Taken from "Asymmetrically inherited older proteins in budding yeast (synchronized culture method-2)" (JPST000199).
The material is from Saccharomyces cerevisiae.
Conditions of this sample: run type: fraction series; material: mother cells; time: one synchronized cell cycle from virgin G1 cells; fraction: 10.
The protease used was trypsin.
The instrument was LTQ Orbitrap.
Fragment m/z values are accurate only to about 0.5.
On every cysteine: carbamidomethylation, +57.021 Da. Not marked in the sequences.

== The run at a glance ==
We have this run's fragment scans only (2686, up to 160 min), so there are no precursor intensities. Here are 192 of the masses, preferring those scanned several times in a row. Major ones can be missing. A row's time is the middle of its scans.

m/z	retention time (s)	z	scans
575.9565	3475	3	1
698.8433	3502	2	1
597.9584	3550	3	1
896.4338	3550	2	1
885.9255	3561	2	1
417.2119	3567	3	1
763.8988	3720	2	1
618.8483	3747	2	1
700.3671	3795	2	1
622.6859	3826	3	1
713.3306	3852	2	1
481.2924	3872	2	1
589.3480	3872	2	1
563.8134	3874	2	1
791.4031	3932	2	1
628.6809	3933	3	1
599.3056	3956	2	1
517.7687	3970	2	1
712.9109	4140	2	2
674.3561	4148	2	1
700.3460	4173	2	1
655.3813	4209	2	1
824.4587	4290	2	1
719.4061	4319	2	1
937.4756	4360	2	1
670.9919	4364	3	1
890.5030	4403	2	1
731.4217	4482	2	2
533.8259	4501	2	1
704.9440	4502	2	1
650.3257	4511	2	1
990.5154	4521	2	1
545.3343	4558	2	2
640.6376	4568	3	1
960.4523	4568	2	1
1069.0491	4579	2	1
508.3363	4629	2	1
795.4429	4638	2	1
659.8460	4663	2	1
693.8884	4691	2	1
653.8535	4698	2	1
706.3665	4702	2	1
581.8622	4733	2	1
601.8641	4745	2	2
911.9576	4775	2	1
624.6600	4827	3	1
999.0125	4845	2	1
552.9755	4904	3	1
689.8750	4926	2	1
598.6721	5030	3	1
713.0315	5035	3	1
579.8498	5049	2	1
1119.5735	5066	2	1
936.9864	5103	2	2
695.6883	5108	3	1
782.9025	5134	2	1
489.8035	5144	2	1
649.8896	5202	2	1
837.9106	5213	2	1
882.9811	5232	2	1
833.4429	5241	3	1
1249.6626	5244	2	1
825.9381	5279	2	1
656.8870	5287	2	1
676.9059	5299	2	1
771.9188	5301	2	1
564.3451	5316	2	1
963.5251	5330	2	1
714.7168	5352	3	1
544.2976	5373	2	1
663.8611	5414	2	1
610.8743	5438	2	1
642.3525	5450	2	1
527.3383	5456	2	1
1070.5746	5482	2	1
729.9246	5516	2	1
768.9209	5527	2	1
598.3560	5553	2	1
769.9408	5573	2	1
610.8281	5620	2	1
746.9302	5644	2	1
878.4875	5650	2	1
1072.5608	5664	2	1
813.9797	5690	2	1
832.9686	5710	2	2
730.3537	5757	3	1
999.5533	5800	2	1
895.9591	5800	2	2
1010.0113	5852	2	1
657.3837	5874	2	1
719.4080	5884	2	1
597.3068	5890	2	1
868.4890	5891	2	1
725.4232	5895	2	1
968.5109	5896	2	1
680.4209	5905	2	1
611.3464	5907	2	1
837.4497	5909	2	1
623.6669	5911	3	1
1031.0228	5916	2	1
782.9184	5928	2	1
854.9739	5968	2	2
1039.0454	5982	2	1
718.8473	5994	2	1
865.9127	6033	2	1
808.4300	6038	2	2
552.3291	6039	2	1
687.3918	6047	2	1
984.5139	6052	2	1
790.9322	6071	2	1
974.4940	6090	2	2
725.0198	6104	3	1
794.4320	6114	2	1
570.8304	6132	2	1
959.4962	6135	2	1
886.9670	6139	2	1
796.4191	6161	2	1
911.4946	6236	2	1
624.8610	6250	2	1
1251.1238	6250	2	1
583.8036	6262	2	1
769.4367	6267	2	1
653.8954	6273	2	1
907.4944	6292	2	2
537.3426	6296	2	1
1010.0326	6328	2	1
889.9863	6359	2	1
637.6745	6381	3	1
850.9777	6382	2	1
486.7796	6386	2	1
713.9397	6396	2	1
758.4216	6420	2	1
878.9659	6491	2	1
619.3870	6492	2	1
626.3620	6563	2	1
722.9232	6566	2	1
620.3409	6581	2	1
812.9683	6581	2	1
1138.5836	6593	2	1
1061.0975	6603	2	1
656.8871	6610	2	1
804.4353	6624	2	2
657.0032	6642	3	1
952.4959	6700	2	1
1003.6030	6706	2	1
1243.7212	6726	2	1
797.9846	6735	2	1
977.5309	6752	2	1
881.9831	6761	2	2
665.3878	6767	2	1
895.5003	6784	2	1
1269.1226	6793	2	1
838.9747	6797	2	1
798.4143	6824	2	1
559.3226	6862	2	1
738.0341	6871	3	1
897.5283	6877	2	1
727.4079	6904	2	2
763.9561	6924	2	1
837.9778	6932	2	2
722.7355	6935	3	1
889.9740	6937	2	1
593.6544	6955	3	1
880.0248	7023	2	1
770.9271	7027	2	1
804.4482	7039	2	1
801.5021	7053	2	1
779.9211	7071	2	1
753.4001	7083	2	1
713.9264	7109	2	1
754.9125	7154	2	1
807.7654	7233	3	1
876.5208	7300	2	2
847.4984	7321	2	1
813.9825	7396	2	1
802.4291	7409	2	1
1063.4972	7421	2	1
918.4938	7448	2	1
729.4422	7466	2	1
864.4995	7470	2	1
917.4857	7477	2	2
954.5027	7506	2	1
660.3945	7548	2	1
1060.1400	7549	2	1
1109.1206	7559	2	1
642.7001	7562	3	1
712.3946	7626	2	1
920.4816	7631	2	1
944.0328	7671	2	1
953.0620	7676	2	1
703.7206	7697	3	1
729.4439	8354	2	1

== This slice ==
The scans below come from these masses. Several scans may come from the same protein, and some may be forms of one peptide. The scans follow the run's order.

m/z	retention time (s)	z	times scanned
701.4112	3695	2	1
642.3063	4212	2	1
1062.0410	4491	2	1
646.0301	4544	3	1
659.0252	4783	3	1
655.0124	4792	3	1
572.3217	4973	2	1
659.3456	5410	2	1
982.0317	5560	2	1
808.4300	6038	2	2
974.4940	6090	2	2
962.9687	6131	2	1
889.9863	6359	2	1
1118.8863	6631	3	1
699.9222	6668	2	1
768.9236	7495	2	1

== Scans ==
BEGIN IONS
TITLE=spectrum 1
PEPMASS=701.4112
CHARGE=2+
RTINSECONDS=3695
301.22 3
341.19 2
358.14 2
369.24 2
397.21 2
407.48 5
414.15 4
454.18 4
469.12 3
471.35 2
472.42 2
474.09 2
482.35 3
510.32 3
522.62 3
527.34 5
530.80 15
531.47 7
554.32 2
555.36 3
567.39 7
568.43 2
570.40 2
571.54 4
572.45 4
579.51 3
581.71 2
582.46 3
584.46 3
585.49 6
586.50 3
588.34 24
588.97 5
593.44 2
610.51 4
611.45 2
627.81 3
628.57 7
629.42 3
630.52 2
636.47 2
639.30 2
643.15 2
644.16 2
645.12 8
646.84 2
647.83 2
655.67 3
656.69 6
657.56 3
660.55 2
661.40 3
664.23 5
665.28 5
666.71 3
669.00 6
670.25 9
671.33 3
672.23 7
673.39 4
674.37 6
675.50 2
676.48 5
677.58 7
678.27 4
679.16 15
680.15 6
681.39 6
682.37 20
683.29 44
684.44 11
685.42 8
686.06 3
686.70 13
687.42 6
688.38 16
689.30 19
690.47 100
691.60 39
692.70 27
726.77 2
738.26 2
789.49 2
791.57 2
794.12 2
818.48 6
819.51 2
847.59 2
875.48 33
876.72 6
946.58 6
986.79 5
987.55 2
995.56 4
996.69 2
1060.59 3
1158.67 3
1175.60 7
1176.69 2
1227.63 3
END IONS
Proposed sequence: none found

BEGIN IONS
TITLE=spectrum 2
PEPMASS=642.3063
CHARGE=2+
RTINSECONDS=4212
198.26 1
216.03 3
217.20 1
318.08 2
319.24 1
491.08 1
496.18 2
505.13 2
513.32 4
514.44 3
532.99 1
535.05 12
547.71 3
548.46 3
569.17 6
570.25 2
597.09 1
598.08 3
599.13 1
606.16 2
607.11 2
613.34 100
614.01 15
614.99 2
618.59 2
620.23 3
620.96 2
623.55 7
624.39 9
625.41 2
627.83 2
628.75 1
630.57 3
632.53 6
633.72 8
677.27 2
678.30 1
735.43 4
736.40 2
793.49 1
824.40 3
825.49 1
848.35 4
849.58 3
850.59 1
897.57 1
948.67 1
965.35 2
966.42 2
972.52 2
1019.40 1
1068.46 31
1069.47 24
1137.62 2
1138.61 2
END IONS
Proposed sequence: SKPFFWGDGDK (confidence 99%)
Ions assigned:
y7 824.40
y9 1068.46
y9^2 535.05
b2 216.03
b5 607.11
b8 965.35
y7 13C 825.49
b8 13C 966.42
y9 13C 1069.47

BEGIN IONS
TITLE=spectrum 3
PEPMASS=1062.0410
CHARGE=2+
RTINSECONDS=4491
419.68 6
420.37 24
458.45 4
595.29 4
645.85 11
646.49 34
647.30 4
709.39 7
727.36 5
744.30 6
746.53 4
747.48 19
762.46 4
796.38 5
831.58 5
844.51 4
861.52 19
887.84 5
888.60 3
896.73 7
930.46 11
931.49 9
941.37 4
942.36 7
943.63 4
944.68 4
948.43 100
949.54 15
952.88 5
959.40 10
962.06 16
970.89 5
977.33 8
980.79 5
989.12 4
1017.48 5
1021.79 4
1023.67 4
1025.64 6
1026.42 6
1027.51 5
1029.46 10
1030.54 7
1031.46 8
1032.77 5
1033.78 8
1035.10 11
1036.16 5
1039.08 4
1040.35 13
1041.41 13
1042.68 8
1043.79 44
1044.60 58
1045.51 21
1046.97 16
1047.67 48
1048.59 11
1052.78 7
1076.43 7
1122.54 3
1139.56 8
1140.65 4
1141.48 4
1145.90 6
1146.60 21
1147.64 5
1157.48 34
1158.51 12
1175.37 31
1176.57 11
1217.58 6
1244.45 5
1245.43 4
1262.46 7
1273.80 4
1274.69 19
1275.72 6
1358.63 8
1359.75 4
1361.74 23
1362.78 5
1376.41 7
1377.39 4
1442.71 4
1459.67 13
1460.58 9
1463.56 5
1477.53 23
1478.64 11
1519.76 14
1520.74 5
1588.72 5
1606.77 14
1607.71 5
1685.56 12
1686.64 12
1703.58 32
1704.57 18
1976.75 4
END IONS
Proposed sequence: SIMNASGTSGAVVSNTPEPGLK[Label:13C(6)] (confidence 99%)
Ions assigned:
y4 420.37
y6 646.49
y7 747.48
y8 861.52
y9 948.43
y10 1047.67
y11 1146.60
y12 1217.58
y13 1274.69
y14 1361.74
y16 1519.76
y17 1606.77
y20^2 962.06
b8 762.46
b11 977.33
b12 1076.43
b13 1175.37
b14 1262.46
b16 1477.53
b18 1703.58
y8-17 844.51
y9-18 930.46
y10-18 1029.46
y17-18 1588.72
b8-18 744.30
b11-18 959.40
b13-18 1157.48
b14-18 1244.45
b15-18 1358.63
b16-18 1459.67
b18-18 1685.56
y6 13C 647.30
y9 13C 949.54
y10 13C 1048.59
y13 13C 1275.72
b15-18 13C 1359.75
y14 13C 1362.78
b16-18 13C 1460.58
b16 13C 1478.64
y16 13C 1520.74
y17 13C 1607.71
b18-18 13C 1686.64
b18 13C 1704.57

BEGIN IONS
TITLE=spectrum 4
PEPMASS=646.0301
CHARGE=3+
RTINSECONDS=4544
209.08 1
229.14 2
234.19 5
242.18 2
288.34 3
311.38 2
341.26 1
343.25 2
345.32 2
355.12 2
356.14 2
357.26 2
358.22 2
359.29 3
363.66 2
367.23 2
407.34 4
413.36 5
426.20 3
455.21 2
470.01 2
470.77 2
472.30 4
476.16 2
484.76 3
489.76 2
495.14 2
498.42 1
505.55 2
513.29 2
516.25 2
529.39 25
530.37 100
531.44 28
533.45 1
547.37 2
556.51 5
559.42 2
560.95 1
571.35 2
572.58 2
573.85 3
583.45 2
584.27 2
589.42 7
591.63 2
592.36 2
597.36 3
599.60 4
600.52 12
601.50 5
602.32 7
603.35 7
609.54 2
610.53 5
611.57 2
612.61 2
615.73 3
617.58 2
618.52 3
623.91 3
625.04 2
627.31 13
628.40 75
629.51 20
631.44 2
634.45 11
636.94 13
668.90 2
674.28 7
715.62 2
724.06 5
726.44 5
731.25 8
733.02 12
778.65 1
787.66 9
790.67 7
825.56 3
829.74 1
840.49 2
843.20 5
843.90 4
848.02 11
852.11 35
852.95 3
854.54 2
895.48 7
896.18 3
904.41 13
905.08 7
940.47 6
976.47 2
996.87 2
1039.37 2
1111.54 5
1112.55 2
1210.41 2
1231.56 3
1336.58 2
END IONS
Proposed sequence: KLDDKPSLVDVHLLESK (confidence 99%)
Ions assigned:
y2 234.19
y4 476.16
y5 589.42
y6 726.44
y7 825.56
y8 940.47
y13^2 733.02
y14^2 790.67
y15^2 848.02
y16^2 904.41
b4 472.30
b5 600.52
b10 1111.54
b10^2 556.51
b12^2 674.28
b13^2 731.25
b14^2 787.66
b15^2 852.11
y5-18 571.35
b5 13C 601.50
b10 13C 1112.55

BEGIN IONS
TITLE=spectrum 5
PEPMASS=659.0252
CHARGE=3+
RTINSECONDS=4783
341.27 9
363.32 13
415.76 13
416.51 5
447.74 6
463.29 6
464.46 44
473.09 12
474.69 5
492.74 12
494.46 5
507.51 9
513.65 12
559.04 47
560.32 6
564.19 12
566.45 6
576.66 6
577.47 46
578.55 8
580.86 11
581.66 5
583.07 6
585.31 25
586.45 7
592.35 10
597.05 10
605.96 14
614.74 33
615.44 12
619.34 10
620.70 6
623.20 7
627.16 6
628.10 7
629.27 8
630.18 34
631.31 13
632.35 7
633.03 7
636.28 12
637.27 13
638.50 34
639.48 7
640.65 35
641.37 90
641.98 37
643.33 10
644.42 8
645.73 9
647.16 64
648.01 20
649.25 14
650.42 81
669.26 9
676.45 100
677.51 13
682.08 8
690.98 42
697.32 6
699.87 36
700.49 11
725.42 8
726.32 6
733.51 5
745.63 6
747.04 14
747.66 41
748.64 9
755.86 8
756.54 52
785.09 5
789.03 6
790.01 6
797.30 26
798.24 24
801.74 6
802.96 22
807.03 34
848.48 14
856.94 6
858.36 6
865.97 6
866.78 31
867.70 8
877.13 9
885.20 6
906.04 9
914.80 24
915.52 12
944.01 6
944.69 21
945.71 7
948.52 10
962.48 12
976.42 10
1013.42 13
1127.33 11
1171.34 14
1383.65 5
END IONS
Proposed sequence: K[Label:13C(6)]YETDCPLNTAVITPLK[Label:13C(6)] (confidence 99%)
Ions assigned:
y3 363.32
y4 464.46
y5 577.47
y6 676.45
y7 747.66
y8 848.48
y9 962.48
b5 643.33
b8 1013.42
b8^2 507.51
b9^2 564.19
b10^2 614.74
b11^2 650.42
b12^2 699.87
b13^2 756.54
b14^2 807.03
b10-18^2 605.96
b11-18^2 641.37
b12-18^2 690.98
y5 13C 578.55
y6 13C 677.51
y7 13C 748.64

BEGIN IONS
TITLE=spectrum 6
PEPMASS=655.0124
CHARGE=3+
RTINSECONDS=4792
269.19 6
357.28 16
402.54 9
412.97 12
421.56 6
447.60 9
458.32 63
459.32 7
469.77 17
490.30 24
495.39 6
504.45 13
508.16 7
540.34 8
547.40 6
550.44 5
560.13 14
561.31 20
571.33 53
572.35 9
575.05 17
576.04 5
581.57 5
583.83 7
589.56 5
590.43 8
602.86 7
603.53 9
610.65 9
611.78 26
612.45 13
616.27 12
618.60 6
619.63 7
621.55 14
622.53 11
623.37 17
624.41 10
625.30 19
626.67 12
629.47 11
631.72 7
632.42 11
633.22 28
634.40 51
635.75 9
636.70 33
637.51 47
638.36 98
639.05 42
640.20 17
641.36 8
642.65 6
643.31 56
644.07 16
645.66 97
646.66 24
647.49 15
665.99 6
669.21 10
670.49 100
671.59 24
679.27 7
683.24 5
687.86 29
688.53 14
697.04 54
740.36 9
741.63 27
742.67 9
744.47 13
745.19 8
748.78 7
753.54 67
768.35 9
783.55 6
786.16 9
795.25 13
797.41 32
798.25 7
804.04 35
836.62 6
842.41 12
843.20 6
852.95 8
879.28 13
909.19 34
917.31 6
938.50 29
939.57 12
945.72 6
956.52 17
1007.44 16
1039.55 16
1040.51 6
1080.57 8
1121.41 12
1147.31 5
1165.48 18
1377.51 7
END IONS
Proposed sequence: KYETDCPLNTAVITPLK (confidence 99%)
Ions assigned:
y3 357.28
y4 458.32
y5 571.33
y6 670.49
y7 741.63
y8 842.41
y9 956.52
y11^2 583.83
y15^2 836.62
b5 637.51
b6 797.41
b8 1007.44
b8^2 504.45
b9 1121.41
b9^2 561.31
b10^2 611.78
b12^2 697.04
b13^2 753.54
b14^2 804.04
b16^2 909.19
b8-18^2 495.39
b10-18^2 602.86
b11-18^2 638.36
b12-18^2 687.86
b13-18^2 744.47
y4 13C 459.32
y5 13C 572.35
y6 13C 671.59
y7 13C 742.67
b6 13C 798.25

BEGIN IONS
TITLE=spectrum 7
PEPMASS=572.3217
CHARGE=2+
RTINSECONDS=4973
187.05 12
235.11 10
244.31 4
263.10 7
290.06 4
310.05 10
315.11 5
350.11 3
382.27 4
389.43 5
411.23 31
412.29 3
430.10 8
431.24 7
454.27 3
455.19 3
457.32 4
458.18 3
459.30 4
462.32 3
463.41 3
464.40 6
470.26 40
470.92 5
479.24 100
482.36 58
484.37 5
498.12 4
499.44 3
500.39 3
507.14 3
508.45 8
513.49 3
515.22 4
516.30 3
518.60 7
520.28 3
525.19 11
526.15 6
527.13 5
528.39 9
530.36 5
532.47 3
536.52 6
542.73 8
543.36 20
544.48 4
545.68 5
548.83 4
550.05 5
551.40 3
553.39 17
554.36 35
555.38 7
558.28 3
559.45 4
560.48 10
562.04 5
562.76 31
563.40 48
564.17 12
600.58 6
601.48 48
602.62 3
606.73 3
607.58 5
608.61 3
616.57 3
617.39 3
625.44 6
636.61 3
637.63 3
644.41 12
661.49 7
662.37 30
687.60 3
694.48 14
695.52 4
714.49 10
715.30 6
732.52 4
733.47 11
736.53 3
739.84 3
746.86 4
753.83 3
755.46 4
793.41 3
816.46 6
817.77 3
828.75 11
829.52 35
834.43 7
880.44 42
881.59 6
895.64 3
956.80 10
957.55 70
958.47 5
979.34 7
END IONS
Proposed sequence: SVQDILATYK[Label:13C(6)] (confidence 95%)
Ions assigned:
y5 601.48
y6 714.49
y7 829.52
y8 957.55
y8^2 479.24
b2 187.05
b3 315.11
b5 543.36
y4-18 or y8-18^2 470.26
precursor-18^2 563.40
b5 13C 544.48
y5 13C 602.62
y8 13C 958.47

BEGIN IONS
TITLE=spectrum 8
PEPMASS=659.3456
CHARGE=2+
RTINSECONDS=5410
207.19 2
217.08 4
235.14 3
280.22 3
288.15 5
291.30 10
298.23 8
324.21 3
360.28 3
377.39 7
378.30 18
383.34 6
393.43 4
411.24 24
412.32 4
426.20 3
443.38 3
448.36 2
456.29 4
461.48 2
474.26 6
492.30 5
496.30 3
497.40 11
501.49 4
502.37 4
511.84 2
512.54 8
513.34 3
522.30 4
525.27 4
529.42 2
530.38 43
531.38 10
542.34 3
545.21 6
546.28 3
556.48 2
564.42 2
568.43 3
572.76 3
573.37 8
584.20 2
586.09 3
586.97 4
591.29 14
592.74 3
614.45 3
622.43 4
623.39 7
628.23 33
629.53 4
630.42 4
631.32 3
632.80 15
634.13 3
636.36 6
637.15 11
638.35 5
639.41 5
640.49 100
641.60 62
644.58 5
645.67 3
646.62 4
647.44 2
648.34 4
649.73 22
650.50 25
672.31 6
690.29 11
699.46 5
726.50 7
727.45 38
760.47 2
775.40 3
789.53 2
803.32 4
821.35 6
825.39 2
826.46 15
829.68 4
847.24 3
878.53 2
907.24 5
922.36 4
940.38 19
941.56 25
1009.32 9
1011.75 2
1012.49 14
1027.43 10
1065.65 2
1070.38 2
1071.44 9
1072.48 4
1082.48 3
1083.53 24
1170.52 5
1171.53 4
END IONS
Proposed sequence: FSAADVVMLSGSK[Label:13C(6)] (confidence 99%)
Ions assigned:
y5 497.40
y6 628.23
y7 727.45
y8 826.46
y9 941.56
y10 1012.49
y11 1083.53
y12 1170.52
b2 235.14
b5 492.30
b6 591.29
b7 690.29
b8 821.35
b2-18 217.08
b3-18 288.15
b5-18 474.26
b6-18 573.37
b7-18 672.31
b8-18 803.32
a2 207.19
precursor-18^2 650.50
y12 13C 1171.53

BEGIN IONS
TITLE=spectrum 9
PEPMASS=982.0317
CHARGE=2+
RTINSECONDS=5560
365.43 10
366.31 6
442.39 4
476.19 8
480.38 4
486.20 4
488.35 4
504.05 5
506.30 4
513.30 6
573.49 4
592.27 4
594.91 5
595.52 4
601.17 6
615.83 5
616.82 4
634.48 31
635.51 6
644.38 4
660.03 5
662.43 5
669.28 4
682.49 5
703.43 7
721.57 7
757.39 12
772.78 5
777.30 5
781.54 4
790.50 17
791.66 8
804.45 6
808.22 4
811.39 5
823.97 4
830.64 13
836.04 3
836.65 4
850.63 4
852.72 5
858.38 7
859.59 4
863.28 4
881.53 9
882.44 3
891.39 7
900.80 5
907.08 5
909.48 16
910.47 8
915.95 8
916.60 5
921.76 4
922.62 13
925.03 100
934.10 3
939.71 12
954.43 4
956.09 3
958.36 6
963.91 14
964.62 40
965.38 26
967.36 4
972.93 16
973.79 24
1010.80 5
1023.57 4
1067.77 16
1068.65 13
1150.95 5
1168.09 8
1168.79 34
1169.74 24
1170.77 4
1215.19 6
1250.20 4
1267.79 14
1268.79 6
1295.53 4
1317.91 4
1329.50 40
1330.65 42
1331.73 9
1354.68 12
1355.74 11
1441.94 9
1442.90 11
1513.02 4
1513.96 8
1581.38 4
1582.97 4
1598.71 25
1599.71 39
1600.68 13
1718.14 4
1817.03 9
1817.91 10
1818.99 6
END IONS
Proposed sequence: DSTFASSVTGTLR[Label:13C(6)]PGDLVK[Label:13C(6)] (confidence 99%)
Ions assigned:
y3 365.43
y4 480.38
y8 909.48
y10 1067.77
y11 1168.79
y12 1267.79
y13 1354.68
y14 1441.94
y14^2 721.57
y15^2 757.39
y16^2 830.64
b13 1329.50
b16 1598.71
b5-18 504.05
b8-18 777.30
y6 or y12^2 634.48
precursor-18^2 972.93
y8 13C 910.47
y10 13C 1068.65
y11 13C 1169.74
y12 13C 1268.79
b13 13C 1330.65
y13 13C 1355.74

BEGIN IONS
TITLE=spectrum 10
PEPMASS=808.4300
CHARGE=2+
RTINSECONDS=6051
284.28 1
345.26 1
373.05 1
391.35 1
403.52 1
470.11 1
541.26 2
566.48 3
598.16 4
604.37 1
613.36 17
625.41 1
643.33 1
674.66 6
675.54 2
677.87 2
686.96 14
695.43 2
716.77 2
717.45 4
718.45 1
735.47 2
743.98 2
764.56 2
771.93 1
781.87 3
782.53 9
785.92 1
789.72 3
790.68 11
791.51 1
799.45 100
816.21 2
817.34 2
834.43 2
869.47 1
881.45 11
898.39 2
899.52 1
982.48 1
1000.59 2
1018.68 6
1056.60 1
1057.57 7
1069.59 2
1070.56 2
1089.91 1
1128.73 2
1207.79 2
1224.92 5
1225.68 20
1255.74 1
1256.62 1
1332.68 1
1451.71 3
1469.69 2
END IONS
Proposed sequence: unassigned

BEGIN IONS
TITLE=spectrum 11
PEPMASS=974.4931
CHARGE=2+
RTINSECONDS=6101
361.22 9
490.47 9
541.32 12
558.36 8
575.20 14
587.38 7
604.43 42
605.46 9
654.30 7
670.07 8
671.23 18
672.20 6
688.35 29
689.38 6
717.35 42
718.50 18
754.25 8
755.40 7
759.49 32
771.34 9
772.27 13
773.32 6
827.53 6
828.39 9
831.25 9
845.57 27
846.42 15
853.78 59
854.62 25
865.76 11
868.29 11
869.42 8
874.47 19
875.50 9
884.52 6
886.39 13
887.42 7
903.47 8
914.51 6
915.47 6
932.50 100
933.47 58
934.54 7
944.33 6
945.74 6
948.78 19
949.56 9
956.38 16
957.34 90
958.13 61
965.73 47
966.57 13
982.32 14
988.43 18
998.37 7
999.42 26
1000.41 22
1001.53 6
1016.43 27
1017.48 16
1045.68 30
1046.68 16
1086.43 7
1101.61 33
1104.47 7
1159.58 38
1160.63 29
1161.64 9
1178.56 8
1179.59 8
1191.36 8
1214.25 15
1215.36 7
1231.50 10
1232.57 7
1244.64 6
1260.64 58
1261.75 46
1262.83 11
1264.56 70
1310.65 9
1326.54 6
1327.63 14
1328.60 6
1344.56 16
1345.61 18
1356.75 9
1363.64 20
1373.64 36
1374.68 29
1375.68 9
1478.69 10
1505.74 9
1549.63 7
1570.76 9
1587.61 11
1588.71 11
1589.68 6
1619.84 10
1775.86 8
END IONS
Proposed sequence: SNQNMLTNLSQLNETLK (confidence 99%)
Ions assigned:
y3 361.22
y4 490.47
y5 604.43
y6 717.35
y7 845.57
y8 932.50
y9 1045.68
y10 1159.58
y11 1260.64
y12 1373.64
b5 575.20
b6 688.35
b8 903.47
b9 1016.43
b11 1231.50
b12 1344.56
b14 1587.61
y5-17 587.38
y7-18 827.53
y7-17 828.39
y8-18 914.51
y12-17 1356.75
b5-17 558.36
b6-17 671.23
b7-18 771.34
b7-17 772.27
b8-17 886.39
b9-18 998.37
b9-17 999.42
b10-17 1086.43
b12-18 1326.54
b12-17 1327.63
b14-17 1570.76
precursor-18^2 965.73
y5 13C 605.46
b6-17 13C 672.20
b6 13C 689.38
y6 13C 718.50
b7-17 13C 773.32
y7 13C 846.42
b8-17 13C 887.42
y8 13C 933.47
b9 13C 1017.48
y9 13C 1046.68
y10 13C 1160.63
b11 13C 1232.57
y11 13C 1261.75
b12-17 13C 1328.60
y12 13C 1374.68
b14 13C 1588.71

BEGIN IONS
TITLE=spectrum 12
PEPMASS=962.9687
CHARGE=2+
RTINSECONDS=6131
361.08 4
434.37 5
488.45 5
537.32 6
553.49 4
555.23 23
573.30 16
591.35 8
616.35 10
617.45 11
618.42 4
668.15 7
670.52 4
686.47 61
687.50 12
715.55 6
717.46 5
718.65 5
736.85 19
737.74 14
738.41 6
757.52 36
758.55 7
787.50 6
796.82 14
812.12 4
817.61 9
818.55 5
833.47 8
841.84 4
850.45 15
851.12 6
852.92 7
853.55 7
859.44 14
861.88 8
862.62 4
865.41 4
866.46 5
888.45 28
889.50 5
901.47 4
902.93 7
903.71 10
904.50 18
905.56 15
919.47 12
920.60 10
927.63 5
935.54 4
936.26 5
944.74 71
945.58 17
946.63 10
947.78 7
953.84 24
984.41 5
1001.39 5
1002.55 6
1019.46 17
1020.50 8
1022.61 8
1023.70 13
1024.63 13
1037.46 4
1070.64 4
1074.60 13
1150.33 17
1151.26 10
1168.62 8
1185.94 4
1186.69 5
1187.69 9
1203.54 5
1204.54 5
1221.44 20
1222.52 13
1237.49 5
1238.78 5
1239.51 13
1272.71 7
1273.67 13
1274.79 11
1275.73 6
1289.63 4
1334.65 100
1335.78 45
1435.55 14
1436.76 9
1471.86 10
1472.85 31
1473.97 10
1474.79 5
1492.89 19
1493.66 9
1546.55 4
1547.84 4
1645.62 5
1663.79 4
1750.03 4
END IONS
Proposed sequence: TTMVGTPYWMAPEVVSR (confidence 99%)
Ions assigned:
y3 361.08
y6 686.47
y7 757.52
y8 888.45
y9 1074.60
y11 1334.65
y12 1435.55
y13 1492.89
y14^2 796.82
y15^2 861.88
b6 591.35
b9 1037.46
b10 1168.62
b11 1239.51
b15 1663.79
y16-18^2 903.71
b6-18 573.30
b7-18 670.52
b8-18 833.47
b9-18 1019.46
precursor-18^2 953.84
y6 13C 687.50
y7 13C 758.55
y8 13C 889.50
b9-18 13C 1020.50
y11 13C 1335.78

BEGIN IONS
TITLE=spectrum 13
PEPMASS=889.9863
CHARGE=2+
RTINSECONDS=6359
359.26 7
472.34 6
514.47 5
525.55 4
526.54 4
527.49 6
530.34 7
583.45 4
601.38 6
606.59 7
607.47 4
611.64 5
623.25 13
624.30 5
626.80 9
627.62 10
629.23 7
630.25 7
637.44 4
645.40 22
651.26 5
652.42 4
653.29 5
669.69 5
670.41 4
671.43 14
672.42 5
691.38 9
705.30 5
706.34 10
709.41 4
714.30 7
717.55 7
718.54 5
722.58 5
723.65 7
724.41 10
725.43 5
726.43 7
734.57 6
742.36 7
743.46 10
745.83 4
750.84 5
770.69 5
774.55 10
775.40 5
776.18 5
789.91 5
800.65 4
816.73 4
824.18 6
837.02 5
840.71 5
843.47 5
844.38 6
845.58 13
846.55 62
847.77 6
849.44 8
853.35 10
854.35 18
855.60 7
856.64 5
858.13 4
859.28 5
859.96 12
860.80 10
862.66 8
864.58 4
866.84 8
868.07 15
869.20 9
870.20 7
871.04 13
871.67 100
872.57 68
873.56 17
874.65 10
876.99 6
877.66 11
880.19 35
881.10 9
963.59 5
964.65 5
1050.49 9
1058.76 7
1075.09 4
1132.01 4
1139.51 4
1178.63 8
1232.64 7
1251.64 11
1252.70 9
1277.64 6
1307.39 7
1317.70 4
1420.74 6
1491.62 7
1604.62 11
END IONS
Proposed sequence: SSEVVVQSYNTILALR (confidence 90%)
Ions assigned:
y3 359.26
y4 472.34
y7 800.65
y8 963.59
y9 1050.49
y10 1178.63
y11 1277.64
y15^2 846.55
b6 601.38
b13 1420.74
b14 1491.62
b6-18 583.45
b15 or y14 1604.62

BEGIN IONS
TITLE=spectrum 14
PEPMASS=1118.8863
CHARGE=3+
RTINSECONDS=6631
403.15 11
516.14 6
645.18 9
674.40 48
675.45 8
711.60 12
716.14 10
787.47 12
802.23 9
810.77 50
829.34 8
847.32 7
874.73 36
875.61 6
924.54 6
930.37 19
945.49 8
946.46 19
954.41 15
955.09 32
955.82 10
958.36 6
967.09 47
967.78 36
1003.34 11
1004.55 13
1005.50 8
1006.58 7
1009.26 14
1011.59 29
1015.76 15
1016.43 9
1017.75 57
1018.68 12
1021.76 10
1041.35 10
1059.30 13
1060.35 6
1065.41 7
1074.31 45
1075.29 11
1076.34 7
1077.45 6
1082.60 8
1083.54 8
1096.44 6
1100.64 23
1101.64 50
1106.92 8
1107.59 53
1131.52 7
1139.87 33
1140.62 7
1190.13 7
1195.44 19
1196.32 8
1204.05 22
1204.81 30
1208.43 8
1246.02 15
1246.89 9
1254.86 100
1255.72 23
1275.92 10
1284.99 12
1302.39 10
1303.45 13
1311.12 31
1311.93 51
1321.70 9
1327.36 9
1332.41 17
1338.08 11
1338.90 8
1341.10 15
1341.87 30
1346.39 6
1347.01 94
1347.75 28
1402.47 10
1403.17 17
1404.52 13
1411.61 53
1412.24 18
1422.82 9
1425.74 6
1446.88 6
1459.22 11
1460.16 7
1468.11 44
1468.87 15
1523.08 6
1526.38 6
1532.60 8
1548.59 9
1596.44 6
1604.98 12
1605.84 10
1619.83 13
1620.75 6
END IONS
Proposed sequence: EYQLEALTEMLTGQKPTGPGGAASHLPNAMNK (confidence 99%)
Ions assigned:
y6 674.40
y7 787.47
y8 924.54
y9 1011.59
y10 1082.60
y15^2 711.60
y17 1619.83
y17^2 810.77
y20^2 967.09
y21^2 1017.75
y22^2 1074.31
y23^2 1139.87
y24^2 1204.05
y25^2 1254.86
y26^2 1311.12
y27^2 1347.01
y28^2 1411.61
y29^2 1468.11
y30^3 1021.76
b7 847.32
b10 1208.43
b11 1321.70
b12 1422.82
b17^2 967.78
b21^2 1101.64
b25^2 1284.99
b26^2 1341.10
b28^2 1446.88
b3-18 403.15
b4-18 516.14
b7-18 829.34
y20^3 or b5-18 645.18
y18^2 or y26^3 874.73
y6 13C 675.45
y17 13C 1620.75

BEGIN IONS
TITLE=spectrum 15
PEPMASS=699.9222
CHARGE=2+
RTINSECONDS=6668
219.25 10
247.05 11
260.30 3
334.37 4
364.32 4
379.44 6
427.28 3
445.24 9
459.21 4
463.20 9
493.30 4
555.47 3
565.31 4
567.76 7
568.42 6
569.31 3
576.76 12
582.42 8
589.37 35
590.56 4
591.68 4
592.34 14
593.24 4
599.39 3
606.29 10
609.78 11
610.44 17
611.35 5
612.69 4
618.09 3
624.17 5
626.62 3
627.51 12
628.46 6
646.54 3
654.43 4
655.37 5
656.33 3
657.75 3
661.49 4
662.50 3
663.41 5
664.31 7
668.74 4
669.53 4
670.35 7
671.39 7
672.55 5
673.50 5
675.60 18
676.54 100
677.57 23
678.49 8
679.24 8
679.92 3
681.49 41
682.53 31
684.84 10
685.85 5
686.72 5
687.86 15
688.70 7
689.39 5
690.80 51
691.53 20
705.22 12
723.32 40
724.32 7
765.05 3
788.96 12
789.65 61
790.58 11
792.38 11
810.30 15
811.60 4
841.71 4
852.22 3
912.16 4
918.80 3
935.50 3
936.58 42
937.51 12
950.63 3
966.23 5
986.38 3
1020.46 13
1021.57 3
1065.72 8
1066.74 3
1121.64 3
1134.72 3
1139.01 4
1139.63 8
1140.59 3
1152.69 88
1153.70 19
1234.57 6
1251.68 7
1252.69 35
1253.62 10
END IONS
Proposed sequence: FVSEFISPILIK[Label:13C(6)] (confidence 99%)
Ions assigned:
y5 589.37
y6 676.54
y7 789.65
y8 936.58
y9 1065.72
y10 1152.69
y10^2 576.76
y11 1251.68
b2 247.05
b4 463.20
b5 610.44
b6 723.32
b7 810.30
b9 1020.46
y10-18 1134.72
b4-18 445.24
b5-18 592.34
b7-18 792.38
a2 219.25
precursor-18^2 690.80
y5 13C 590.56
b5 13C 611.35
y6 13C 677.57
b6 13C 724.32
y7 13C 790.58
y8 13C 937.51
b9 13C 1021.57
y9 13C 1066.74
y10 13C 1153.70

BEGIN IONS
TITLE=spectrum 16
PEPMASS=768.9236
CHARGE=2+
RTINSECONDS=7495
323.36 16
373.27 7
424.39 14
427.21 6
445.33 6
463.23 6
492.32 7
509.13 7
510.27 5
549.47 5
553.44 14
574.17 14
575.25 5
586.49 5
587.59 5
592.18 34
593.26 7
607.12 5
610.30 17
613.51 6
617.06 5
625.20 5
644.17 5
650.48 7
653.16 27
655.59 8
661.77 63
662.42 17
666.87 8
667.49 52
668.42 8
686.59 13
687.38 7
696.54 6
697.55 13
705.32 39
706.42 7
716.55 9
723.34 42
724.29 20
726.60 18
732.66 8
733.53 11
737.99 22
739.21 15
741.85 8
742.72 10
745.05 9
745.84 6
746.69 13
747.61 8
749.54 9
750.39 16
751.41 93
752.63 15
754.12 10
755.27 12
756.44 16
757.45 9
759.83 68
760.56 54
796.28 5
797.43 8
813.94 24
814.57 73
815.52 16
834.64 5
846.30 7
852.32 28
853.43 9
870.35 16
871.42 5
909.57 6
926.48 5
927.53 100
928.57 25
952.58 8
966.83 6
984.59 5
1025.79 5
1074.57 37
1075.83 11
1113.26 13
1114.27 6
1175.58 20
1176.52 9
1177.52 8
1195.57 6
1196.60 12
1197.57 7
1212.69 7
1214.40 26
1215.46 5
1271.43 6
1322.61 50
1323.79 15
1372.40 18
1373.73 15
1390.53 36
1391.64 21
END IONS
Proposed sequence: TIFTFIFNETGLK[Label:13C(6)] (confidence 99%)
Ions assigned:
y3 323.36
y4 424.39
y5 553.44
y6 667.49
y7 814.57
y8 927.53
y9 1074.57
y10 1175.58
y11 1322.61
y11^2 661.77
b4 463.23
b5 610.30
b6 723.34
b7 870.35
b8 984.59
y7-17 797.43
y8-18 909.57
b4-18 445.33
b6-18 705.32
b10-18 1196.60
precursor-18^2 759.83
y6 13C 668.42
b6-18 13C 706.42
b6 13C 724.29
y7 13C 815.52
b7 13C 871.42
y8 13C 928.57
y10 13C 1176.52
y11 13C 1323.79

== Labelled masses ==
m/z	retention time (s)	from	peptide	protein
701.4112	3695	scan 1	unassigned	-
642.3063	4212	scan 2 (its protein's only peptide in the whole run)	SKPFFWGDGDK	COX13 (rests on one peptide)
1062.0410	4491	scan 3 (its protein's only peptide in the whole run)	SIMNASGTSGAVVSNTPEPGLK[Label:13C(6)]	VHS3 (rests on one peptide)
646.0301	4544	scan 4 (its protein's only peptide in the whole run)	KLDDKPSLVDVHLLESK	RPN6 (rests on one peptide)
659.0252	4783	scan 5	K[Label:13C(6)]YETDCPLNTAVITPLK[Label:13C(6)]	TIF34
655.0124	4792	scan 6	KYETDCPLNTAVITPLK	TIF34
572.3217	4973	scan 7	SVQDILATYK[Label:13C(6)]	SEC24
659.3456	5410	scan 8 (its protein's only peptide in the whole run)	FSAADVVMLSGSK[Label:13C(6)]	MCA1 (rests on one peptide)
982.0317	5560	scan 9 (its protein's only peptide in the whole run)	DSTFASSVTGTLR[Label:13C(6)]PGDLVK[Label:13C(6)]	ARX1 (rests on one peptide)
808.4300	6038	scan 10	unassigned	-
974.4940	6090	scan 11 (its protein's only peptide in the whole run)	SNQNMLTNLSQLNETLK	MIC60 (rests on one peptide)
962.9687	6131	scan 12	TTMVGTPYWMAPEVVSR	STE20
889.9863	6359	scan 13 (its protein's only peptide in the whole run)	SSEVVVQSYNTILALR	TUB4 (rests on one peptide)
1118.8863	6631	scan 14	EYQLEALTEMLTGQKPTGPGGAASHLPNAMNK	SEC23
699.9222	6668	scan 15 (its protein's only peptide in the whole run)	FVSEFISPILIK[Label:13C(6)]	RKR1 (rests on one peptide)
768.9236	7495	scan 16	TIFTFIFNETGLK[Label:13C(6)]	STO1